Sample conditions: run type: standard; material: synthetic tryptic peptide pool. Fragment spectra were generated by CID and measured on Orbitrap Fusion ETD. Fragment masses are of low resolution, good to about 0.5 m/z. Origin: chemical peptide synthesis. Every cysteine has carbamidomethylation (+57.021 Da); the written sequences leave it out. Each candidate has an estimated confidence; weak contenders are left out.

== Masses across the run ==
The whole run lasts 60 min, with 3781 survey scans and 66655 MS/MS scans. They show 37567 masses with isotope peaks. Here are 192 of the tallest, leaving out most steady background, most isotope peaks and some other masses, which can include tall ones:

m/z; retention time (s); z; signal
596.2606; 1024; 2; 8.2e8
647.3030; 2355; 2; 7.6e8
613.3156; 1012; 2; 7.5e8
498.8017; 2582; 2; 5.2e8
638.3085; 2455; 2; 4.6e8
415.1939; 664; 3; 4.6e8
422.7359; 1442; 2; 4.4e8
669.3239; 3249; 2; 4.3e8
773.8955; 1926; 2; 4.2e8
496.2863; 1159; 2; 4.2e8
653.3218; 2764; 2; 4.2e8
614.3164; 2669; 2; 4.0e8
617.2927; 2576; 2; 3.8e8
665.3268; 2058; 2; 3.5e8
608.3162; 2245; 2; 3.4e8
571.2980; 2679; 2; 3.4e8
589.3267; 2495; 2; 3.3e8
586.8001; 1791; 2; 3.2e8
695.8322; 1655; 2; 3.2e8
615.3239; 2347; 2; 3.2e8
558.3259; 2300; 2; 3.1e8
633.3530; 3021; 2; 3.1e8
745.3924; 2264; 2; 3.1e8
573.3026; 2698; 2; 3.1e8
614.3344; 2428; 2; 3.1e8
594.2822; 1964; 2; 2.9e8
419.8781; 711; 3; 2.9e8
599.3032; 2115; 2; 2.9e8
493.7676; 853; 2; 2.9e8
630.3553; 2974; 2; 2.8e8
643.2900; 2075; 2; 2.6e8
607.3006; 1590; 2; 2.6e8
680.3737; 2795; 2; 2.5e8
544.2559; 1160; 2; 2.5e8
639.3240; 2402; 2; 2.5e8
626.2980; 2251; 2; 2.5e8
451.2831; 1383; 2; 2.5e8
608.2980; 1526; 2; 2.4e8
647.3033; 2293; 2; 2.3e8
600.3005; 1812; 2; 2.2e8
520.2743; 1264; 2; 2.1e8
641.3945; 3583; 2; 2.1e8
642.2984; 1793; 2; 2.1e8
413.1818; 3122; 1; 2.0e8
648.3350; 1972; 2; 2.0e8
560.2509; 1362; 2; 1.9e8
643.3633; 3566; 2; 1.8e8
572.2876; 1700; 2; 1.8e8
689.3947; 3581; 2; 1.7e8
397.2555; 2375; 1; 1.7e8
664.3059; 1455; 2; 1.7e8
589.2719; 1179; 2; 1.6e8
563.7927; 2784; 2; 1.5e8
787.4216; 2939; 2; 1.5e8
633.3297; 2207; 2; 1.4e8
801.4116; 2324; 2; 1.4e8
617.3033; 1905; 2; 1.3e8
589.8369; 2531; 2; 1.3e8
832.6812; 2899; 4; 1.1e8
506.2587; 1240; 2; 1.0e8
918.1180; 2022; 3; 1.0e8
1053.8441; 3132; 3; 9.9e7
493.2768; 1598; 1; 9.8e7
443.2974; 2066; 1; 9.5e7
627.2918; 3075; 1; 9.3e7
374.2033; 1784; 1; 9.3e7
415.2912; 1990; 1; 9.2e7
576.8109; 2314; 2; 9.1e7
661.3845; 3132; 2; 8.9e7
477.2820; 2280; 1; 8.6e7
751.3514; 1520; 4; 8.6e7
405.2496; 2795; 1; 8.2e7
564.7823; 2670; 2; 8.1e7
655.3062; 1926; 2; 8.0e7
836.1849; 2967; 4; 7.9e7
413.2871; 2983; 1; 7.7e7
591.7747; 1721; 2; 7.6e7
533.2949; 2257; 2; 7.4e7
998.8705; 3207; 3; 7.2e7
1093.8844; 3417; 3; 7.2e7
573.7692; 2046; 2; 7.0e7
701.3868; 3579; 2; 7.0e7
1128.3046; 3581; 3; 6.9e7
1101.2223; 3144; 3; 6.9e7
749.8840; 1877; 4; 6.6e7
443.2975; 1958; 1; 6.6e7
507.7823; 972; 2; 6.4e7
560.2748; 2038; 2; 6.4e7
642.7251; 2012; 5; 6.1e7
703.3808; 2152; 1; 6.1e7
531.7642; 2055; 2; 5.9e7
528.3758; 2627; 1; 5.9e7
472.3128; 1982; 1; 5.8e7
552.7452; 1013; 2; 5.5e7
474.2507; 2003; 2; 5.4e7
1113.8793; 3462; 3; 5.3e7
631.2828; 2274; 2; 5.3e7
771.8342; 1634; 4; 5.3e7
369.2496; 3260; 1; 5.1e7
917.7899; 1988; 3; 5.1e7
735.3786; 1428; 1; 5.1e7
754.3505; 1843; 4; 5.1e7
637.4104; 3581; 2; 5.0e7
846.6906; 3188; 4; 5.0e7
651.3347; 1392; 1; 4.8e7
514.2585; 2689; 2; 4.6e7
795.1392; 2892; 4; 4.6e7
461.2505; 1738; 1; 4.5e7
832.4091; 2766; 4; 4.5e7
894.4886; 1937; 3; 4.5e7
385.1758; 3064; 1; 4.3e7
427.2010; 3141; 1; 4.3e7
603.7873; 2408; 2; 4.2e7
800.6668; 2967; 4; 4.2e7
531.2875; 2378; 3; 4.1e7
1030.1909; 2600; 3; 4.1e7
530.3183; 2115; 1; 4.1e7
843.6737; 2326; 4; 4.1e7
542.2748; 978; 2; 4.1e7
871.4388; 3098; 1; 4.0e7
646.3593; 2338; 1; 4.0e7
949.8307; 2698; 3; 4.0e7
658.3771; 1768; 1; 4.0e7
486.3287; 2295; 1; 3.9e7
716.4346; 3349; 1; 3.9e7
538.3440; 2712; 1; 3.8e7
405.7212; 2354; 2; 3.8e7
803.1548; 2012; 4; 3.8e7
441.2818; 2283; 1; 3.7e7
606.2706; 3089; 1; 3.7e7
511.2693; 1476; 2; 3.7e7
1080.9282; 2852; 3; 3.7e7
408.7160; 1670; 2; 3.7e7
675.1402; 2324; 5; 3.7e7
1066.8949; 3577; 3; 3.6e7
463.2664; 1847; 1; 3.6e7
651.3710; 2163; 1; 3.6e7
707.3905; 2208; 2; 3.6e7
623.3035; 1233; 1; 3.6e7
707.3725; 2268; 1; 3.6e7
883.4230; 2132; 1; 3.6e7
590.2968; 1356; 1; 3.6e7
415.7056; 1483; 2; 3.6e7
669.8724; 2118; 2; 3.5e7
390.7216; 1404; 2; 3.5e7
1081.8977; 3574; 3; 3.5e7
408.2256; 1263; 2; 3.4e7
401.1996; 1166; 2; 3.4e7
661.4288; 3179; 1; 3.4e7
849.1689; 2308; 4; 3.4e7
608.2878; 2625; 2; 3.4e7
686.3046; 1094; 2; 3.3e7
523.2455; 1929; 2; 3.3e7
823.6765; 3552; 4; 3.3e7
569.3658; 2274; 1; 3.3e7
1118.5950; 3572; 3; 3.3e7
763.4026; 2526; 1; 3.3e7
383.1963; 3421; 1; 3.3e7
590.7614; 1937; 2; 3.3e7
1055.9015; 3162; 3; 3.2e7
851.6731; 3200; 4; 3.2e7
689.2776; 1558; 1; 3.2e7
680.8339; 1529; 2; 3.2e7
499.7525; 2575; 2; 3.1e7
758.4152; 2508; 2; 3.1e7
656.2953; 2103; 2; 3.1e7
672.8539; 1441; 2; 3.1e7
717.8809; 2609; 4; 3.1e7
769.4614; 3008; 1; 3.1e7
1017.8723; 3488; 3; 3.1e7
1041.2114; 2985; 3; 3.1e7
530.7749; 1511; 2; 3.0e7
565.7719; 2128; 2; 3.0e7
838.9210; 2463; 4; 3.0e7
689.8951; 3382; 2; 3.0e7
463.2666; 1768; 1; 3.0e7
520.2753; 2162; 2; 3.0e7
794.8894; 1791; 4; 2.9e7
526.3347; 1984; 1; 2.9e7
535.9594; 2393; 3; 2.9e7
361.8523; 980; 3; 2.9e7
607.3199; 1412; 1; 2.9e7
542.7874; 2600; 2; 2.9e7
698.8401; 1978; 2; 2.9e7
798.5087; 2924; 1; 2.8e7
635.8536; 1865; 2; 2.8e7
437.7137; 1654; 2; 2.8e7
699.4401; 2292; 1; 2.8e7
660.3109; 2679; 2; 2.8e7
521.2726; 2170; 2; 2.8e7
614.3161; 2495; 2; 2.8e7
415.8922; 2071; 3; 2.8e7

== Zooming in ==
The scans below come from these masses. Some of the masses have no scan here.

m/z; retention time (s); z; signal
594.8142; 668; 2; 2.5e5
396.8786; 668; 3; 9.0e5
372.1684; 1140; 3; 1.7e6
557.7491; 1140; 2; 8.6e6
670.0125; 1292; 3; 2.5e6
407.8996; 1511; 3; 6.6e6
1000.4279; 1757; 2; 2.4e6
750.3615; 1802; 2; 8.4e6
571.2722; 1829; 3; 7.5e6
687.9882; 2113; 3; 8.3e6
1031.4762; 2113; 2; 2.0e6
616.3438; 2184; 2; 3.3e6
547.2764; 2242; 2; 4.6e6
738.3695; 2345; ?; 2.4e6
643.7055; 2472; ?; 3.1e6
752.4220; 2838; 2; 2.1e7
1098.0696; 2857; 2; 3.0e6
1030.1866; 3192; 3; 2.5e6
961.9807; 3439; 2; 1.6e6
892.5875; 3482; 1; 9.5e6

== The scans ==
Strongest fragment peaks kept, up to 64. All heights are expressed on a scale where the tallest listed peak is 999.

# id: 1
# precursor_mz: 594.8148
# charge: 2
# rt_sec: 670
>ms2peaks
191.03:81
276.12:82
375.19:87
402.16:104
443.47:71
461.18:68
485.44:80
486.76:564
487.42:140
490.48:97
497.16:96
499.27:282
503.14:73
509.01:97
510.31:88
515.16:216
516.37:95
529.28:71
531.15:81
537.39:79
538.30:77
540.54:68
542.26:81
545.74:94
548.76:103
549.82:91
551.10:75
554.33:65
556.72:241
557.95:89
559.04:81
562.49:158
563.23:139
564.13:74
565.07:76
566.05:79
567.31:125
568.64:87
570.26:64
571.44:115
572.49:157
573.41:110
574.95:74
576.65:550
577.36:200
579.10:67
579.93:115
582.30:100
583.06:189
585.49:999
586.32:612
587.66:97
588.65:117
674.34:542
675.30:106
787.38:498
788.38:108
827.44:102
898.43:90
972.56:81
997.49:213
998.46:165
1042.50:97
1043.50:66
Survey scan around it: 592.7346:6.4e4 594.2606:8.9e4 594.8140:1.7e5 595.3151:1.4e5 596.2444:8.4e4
Annotated peaks:
276.12  y2
375.19  y3
503.14  y4
674.34  y6
787.38  y7
972.56  y9
486.76  y9++
402.16  b4
515.16  b5
1042.50  b10
898.43  y8-NH3
497.16  b5-H2O
554.33  b6-H2O
585.49  precursor-H2O++
675.30  y6 13C
788.38  y7 13C
1043.50  b10 13C
Rank 1: SEGKIGNQVEK (99%)

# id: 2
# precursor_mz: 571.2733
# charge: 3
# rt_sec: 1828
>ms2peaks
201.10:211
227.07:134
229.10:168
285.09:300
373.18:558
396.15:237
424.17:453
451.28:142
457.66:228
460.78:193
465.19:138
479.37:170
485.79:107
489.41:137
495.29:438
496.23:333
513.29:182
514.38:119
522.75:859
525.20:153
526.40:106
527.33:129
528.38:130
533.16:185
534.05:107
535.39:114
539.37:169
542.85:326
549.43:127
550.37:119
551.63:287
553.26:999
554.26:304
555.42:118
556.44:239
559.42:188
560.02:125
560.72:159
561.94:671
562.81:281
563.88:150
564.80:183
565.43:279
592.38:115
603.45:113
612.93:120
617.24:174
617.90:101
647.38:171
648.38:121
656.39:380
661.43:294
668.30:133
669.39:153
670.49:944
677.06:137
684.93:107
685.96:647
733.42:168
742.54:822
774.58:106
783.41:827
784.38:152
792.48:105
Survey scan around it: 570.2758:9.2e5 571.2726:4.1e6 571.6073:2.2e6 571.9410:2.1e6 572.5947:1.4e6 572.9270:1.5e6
Annotated peaks:
373.18  y3
668.30  y6
460.78  y8++
525.20  y9++
560.72  y10++
617.24  y11++
685.96  y12++
742.54  y13++
495.29  y13+++
229.10  b2
479.37  b4
592.38  b5
792.48  b7
465.19  b8++
670.49  b12++
201.10  a2
522.75  b9++ or b14+++
783.41  y7 or b14++
565.43  precursor-H2O+++
Rank 1: DILHLAEHDGTHPEQ (99%)

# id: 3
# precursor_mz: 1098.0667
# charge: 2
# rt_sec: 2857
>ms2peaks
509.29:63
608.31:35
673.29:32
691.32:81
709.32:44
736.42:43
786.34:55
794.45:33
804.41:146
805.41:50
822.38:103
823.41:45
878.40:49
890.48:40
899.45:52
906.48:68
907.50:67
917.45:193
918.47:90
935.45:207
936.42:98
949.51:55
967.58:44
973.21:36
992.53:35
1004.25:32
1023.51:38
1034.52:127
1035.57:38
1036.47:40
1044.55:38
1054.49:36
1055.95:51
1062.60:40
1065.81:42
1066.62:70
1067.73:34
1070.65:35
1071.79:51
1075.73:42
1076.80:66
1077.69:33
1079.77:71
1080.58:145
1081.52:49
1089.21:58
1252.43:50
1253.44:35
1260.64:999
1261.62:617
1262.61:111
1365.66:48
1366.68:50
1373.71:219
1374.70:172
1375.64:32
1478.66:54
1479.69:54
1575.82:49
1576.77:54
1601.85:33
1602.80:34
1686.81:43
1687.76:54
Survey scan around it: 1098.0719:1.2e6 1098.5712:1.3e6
Annotated peaks:
509.29  y4
608.31  y5
736.42  y6
906.48  y8
1034.52  y9
1260.64  y11
1373.71  y12
1601.85  y14
1054.49  y18++
709.32  b6
822.38  b7
935.45  b8
1686.81  b15
691.32  b6-H2O
804.41  b7-H2O
917.45  b8-H2O
794.45  a7
1089.21  precursor-H2O++
805.41  b7-H2O 13C
823.41  b7 13C
918.47  b8-H2O 13C
936.42  b8 13C
1035.57  y9 13C
1261.62  y11 13C
1374.70  y12 13C
1602.80  y14 13C
1687.76  b15 13C
Rank 1: SYLTEDILPEQGLQVSFQK (99%)

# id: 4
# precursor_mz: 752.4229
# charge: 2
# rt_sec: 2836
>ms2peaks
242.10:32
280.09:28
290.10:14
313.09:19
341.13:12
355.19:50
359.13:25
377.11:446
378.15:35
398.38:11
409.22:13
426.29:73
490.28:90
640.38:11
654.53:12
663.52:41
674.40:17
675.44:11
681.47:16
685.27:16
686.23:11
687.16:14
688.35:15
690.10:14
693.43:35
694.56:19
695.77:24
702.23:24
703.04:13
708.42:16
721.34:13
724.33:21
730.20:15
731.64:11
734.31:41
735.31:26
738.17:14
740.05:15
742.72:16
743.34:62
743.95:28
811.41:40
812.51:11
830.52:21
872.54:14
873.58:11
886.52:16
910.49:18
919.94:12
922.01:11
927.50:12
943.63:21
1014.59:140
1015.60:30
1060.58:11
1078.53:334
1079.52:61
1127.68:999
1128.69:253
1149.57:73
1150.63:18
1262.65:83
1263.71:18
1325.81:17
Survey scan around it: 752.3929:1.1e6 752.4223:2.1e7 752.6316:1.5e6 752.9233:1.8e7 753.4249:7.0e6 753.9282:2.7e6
Annotated peaks:
280.09  y2
377.11  y3
490.28  y4
811.41  y7
1078.53  y10
1149.57  y11
1262.65  y12
695.77  y13++
242.10  b2
355.19  b3
426.29  b4
693.43  b7
830.52  b8
943.63  b9
1014.59  b10
1127.68  b11
663.52  b13++
359.13  y3-H2O
743.34  precursor-H2O++
378.15  y3 13C
694.56  b7 13C
1015.60  b10 13C
1079.52  y10 13C
1128.69  b11 13C
1150.63  y11 13C
1263.71  y12 13C
Rank 1: IQLAPAVHLALPTC (99%)

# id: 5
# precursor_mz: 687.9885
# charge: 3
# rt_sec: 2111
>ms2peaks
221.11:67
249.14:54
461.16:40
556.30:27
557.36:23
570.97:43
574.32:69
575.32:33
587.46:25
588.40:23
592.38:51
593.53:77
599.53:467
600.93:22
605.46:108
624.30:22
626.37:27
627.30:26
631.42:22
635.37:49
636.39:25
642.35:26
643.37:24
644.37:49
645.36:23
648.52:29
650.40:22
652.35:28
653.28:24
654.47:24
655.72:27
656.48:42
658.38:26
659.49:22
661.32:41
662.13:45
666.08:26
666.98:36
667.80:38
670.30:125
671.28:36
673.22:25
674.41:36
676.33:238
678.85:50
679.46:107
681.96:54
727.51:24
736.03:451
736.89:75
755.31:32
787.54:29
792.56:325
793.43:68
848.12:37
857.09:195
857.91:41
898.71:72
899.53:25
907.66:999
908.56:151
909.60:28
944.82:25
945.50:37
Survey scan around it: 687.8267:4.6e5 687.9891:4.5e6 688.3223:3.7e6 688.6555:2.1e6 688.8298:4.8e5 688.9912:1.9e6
Annotated peaks:
755.31  y6
635.37  y11++
736.03  y13++
792.56  y14++
857.09  y15++
907.66  y16++
605.46  y16+++
249.14  b2
592.38  b5
679.46  b6
599.53  y16-H2O+++
574.32  b5-H2O
661.32  b6-H2O
575.32  b5-H2O 13C
Rank 1: TFTELSNENSALHEVYAH (99%)

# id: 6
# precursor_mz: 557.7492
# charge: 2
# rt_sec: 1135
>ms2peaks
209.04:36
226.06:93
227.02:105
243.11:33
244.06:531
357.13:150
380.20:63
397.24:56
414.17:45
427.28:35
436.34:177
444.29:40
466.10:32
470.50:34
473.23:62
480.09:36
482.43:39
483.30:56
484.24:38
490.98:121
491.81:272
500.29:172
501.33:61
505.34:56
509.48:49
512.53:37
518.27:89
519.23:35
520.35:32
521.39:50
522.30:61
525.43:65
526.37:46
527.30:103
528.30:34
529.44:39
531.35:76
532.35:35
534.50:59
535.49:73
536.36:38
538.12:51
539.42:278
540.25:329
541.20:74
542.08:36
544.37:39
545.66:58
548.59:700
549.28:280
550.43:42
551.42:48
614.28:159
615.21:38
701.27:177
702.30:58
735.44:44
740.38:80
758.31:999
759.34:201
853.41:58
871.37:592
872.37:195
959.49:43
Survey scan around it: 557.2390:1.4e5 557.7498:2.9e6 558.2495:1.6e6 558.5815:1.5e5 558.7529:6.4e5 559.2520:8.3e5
Annotated peaks:
243.11  y2
380.20  y3
527.30  y4
614.28  y5
701.27  y6
758.31  y7
871.37  y8
436.34  y8++
244.06  b2
357.13  b3
414.17  b4
735.44  b7
959.49  b9
740.38  y7-H2O
853.41  y8-H2O
491.81  y9-H2O++
226.06  b2-H2O
227.02  b2-NH3
397.24  b4-NH3
483.30  b5-H2O
473.23  a5
548.59  precursor-H2O++
528.30  y4 13C
615.21  y5 13C
702.30  y6 13C
759.34  y7 13C
Rank 1: NELGSSFHSH (55%) / DQLGSSFHSH (35%)
More than one sequence is compatible with the scan.

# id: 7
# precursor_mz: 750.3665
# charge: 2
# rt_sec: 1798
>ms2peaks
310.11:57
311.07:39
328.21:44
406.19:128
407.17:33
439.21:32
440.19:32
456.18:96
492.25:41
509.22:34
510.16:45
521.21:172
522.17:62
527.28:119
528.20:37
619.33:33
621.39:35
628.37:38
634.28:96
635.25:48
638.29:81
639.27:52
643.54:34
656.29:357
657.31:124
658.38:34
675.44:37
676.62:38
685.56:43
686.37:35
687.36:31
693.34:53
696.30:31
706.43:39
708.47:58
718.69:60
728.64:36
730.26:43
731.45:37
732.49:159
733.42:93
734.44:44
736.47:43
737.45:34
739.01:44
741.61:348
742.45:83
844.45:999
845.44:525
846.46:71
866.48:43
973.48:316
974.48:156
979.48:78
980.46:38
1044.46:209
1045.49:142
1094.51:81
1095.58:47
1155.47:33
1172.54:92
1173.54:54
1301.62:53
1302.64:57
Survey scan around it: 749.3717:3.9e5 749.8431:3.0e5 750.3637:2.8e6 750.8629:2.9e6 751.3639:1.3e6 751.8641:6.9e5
Annotated peaks:
406.19  y3
521.21  y4
634.28  y5
844.45  y7
973.48  y8
1044.46  y9
1172.54  y10
1301.62  y11
328.21  b3
456.18  b4
527.28  b5
656.29  b6
866.48  b8
979.48  b9
1094.51  b10
730.26  y6-NH3
1155.47  y10-NH3
310.11  b3-H2O
439.21  b4-NH3
509.22  b5-H2O
510.16  b5-NH3
638.29  b6-H2O
741.61  precursor-H2O++
407.17  y3 13C
522.17  y4 13C
528.20  b5 13C
635.25  y5 13C
657.31  b6 13C
845.44  y7 13C
974.48  y8 13C
980.46  b9 13C
1045.49  y9 13C
1095.58  b10 13C
1173.54  y10 13C
Rank 1: PTEQAEPLLDACR (90%)

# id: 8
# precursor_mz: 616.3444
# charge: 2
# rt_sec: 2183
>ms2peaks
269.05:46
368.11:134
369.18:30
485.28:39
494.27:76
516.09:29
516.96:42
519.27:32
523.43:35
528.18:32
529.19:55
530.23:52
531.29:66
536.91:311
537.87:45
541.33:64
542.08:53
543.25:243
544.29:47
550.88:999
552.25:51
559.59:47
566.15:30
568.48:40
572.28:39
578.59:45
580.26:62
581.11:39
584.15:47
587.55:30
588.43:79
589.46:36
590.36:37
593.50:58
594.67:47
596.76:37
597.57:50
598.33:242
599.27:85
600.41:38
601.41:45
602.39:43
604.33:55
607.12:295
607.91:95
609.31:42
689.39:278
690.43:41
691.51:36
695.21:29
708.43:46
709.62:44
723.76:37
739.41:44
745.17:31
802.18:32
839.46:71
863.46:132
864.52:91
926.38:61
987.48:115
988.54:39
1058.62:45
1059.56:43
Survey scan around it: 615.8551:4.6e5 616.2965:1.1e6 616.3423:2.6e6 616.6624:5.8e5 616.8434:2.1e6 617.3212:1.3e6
Annotated peaks:
543.25  y6
739.41  y8
590.36  b7
689.39  b8
987.48  b12
550.88  b13++
572.28  b7-H2O
607.12  precursor-H2O++
544.29  y6 13C
690.43  b8 13C
988.54  b12 13C
Rank 1: GLGAGHPVPSGGIL (99%)

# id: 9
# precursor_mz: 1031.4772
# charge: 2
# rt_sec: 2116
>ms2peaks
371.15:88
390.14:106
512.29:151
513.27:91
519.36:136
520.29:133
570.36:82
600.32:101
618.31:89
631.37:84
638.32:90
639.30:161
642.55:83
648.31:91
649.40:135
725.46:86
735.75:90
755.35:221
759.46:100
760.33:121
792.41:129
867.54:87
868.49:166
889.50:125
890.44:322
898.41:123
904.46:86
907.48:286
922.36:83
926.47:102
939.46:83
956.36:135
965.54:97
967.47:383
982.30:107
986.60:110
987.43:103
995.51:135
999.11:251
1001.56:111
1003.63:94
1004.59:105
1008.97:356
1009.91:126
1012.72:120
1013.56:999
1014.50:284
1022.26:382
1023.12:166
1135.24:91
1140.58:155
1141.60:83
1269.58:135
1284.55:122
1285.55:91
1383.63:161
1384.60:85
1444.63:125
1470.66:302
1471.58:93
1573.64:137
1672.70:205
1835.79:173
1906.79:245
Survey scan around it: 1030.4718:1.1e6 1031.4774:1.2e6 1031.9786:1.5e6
Same neutral mass as scan 5, in a different charge state and at about the same time. The peaks in common include scan 5's y6, y13++, y14++ and y16++.
Annotated peaks:
390.14  y3
618.31  y5
755.35  y6
868.49  y7
939.46  y8
1140.58  y10
1269.58  y11
1383.63  y12
1470.66  y13
735.75  y13++
792.41  y14++
907.48  y16++
922.36  b8
1444.63  b13
1573.64  b14
1672.70  b15
1835.79  b16
1906.79  b17
600.32  y5-H2O
904.46  b8-H2O
1022.26  precursor-H2O++
1141.60  y10 13C
1384.60  y12 13C
1471.58  y13 13C
Rank 1: TFTELSNENSALHEVYAH (99%)

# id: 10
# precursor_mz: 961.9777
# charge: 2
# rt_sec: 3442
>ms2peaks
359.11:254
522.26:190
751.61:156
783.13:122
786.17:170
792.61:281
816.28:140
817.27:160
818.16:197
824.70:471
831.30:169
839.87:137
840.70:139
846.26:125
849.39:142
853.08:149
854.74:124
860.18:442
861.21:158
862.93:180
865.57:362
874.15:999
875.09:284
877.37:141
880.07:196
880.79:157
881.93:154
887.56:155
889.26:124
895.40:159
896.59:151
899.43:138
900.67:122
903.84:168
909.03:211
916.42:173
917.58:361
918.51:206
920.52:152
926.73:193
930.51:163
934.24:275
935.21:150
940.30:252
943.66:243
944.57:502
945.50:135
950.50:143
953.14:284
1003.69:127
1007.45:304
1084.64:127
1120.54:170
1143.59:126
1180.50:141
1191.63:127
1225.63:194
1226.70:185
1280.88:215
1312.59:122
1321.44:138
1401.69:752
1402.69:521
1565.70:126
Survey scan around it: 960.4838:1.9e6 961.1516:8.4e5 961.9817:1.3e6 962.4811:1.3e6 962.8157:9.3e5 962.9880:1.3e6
Annotated peaks:
920.52  y8
1007.45  y9
1120.54  y10
1191.63  y11
1401.69  y13
783.13  y14++
359.11  b3
522.26  b4
916.42  b8
1003.69  b9
824.70  b14++
874.15  b15++
917.58  b16++
899.43  b8-NH3
953.14  precursor-H2O++
1402.69  y13 13C
Rank 1: NMLYPLALSYLCHAVSA (99%)

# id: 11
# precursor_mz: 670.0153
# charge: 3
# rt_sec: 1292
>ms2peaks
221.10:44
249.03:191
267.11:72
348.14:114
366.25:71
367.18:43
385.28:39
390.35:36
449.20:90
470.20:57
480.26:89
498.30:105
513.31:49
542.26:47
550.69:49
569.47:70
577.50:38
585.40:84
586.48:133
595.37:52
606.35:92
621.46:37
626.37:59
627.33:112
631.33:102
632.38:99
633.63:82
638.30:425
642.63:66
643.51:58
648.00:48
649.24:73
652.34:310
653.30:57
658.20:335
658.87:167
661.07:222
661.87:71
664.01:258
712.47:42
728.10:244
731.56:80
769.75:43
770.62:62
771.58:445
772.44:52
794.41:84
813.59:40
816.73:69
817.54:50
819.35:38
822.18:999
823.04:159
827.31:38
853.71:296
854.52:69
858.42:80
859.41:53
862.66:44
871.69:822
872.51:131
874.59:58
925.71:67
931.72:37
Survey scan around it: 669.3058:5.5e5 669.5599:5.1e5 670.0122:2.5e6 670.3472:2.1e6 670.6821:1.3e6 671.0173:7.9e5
Annotated peaks:
390.35  y3
858.42  y7
586.48  y10++
728.10  y13++
771.58  y14++
822.18  y15++
871.69  y16++
627.33  y17+++
267.11  b2
366.25  b3
853.71  b16++
249.03  b2-H2O
348.14  b3-H2O
449.20  b4-H2O
664.01  precursor-H2O+++
859.41  y7 13C
Rank 1: EHVTSLGLAQNPENQSRK (90%)

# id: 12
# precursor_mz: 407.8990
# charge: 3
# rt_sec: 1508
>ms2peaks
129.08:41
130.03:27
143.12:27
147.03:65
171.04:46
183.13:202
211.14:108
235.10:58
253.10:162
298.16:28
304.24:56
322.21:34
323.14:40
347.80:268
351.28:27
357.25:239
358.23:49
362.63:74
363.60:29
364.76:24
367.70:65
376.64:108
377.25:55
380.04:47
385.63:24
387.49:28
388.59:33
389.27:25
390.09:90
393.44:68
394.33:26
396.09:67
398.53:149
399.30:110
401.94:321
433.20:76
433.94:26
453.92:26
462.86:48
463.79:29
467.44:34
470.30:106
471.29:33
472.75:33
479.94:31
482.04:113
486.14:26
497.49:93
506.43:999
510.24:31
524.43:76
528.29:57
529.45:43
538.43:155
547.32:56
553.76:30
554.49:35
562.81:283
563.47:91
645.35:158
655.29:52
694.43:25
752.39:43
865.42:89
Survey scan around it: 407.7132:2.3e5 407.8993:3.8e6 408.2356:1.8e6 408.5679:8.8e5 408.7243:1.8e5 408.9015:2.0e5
Annotated peaks:
147.03  y1
357.25  y3
470.30  y4
304.24  y5++
694.43  y6
347.80  y6++
462.86  y8++
506.43  y9++
562.81  y10++
211.14  b2
298.16  b3
528.29  b5
752.39  b7
376.64  b7++
865.42  b8
433.20  b8++
482.04  b9++
538.43  b10++
129.08  y1-H2O
497.49  y9-H2O++
510.24  b5-H2O
183.13  a2
401.94  precursor-H2O+++
358.23  y3 13C
471.29  y4 13C
Rank 1: PLSTESHIPLK (99%)

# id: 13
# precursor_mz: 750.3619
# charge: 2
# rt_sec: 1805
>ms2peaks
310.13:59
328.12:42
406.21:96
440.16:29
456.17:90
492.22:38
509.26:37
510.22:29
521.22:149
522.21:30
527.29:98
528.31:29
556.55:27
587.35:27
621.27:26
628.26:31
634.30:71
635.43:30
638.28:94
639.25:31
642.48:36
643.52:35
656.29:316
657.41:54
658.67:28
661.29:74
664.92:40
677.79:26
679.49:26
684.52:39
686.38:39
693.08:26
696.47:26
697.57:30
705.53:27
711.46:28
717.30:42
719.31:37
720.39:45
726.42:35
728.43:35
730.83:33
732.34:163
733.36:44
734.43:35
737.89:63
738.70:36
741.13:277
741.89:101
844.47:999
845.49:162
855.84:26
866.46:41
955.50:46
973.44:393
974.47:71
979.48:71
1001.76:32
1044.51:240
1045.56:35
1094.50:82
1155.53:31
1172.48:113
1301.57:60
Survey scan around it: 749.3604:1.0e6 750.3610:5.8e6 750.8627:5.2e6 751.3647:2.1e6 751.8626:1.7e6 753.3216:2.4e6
The same precursor as scan 7 and at about the same time. The peaks in common include scan 7's y3, y4, y5, y7, y8, y9, y10 and y11.
Annotated peaks:
406.21  y3
521.22  y4
634.30  y5
844.47  y7
973.44  y8
1044.51  y9
1172.48  y10
1301.57  y11
328.12  b3
456.17  b4
527.29  b5
656.29  b6
866.46  b8
979.48  b9
1094.50  b10
955.50  y8-H2O
1155.53  y10-NH3
310.13  b3-H2O
509.26  b5-H2O
638.28  b6-H2O
628.26  a6
741.13  precursor-H2O++
522.21  y4 13C
528.31  b5 13C
635.43  y5 13C
657.41  b6 13C
845.49  y7 13C
974.47  y8 13C
1045.56  y9 13C
Rank 1: PTEQAEPLLDACR (99%)

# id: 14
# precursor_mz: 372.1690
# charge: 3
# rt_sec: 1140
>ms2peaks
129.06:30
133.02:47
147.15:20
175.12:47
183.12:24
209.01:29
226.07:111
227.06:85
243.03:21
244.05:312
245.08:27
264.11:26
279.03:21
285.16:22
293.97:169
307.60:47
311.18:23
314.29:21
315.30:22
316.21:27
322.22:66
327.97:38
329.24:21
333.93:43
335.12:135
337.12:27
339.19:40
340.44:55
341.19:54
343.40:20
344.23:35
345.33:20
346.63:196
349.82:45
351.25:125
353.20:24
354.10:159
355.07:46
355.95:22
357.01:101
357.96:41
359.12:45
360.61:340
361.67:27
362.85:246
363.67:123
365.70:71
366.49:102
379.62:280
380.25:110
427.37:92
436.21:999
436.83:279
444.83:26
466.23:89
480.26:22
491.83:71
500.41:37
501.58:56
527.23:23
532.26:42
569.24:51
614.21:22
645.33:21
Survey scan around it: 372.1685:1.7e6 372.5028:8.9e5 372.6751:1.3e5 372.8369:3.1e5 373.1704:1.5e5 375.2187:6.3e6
Annotated peaks:
243.03  y2
380.25  y3
527.23  y4
614.21  y5
351.25  y6++
379.62  y7++
436.21  y8++
244.05  b2
357.01  b3
427.37  y8-H2O++
226.07  b2-H2O
329.24  a3
366.49  precursor-H2O+++
Rank 1: NELGSSFHSH (55%) / DQLGSSFHSH (35%)
More than one sequence is compatible with the scan.

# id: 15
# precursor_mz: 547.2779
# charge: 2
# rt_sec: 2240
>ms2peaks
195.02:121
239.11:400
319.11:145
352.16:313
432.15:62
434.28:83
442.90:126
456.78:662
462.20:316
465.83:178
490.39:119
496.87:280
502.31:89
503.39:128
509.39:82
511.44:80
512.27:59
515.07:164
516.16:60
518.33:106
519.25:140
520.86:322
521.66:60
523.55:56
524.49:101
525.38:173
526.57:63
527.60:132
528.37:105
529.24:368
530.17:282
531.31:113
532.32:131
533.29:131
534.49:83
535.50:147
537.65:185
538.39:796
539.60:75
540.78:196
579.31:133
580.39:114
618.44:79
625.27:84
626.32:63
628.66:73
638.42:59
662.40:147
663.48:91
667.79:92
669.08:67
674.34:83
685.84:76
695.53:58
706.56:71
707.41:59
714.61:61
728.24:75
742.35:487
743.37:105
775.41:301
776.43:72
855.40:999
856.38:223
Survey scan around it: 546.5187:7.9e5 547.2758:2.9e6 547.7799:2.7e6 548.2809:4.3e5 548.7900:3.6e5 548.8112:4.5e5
Annotated peaks:
319.11  y2
432.15  y3
579.31  y4
742.35  y5
855.40  y6
496.87  y7++
239.11  b2
352.16  b3
662.40  b5
775.41  b6
456.78  b7++
538.39  precursor-H2O++
743.37  y5 13C
776.43  b6 13C
856.38  y6 13C
Rank 1: THLYFLHY (99%)

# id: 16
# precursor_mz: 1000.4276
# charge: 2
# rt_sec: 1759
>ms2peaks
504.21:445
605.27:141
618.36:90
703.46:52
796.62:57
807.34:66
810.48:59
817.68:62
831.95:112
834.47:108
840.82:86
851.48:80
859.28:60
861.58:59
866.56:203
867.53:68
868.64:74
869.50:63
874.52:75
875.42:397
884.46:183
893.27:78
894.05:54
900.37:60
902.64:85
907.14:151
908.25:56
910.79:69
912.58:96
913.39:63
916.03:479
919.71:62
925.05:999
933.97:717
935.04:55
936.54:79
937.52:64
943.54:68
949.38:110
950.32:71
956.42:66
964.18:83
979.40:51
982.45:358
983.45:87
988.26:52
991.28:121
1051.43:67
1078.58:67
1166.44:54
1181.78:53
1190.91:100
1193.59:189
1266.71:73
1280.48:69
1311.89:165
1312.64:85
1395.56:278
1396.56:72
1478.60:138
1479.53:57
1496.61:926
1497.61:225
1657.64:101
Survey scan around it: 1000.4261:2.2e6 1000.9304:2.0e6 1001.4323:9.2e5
Annotated peaks:
504.21  y5
605.27  y6
807.34  y8
1051.43  y10
1166.44  y11
1657.64  y15
893.27  y16++
834.47  b7
949.38  b8
1078.58  b9
1193.59  b10
1280.48  b11
1395.56  b12
1496.61  b13
840.82  b15++
933.97  b17++
1478.60  b13-H2O
831.95  b15-H2O++
875.42  b16-H2O++
925.05  b17-H2O++
884.46  b16++ or y16-H2O++
991.28  precursor-H2O++
950.32  b8 13C
1396.56  b12 13C
1497.61  b13 13C
Rank 1: LTQPHAWDEDSDTPSSVD (99%)

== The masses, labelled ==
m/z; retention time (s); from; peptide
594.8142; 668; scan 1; SEGKIGNQVEK
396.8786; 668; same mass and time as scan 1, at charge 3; SEGKIGNQVEK
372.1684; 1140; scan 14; NELGSSFHSH (uncertain)
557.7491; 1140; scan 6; NELGSSFHSH (uncertain)
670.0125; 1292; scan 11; EHVTSLGLAQNPENQSRK
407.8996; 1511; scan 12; PLSTESHIPLK
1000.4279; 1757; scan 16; LTQPHAWDEDSDTPSSVD
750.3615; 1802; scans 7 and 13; PTEQAEPLLDACR
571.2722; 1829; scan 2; DILHLAEHDGTHPEQ
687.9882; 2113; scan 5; TFTELSNENSALHEVYAH
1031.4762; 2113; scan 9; TFTELSNENSALHEVYAH
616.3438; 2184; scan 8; GLGAGHPVPSGGIL
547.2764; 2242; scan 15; THLYFLHY
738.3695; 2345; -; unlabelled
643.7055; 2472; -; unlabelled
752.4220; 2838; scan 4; IQLAPAVHLALPTC
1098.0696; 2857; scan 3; SYLTEDILPEQGLQVSFQK
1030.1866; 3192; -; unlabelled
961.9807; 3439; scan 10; NMLYPLALSYLCHAVSA
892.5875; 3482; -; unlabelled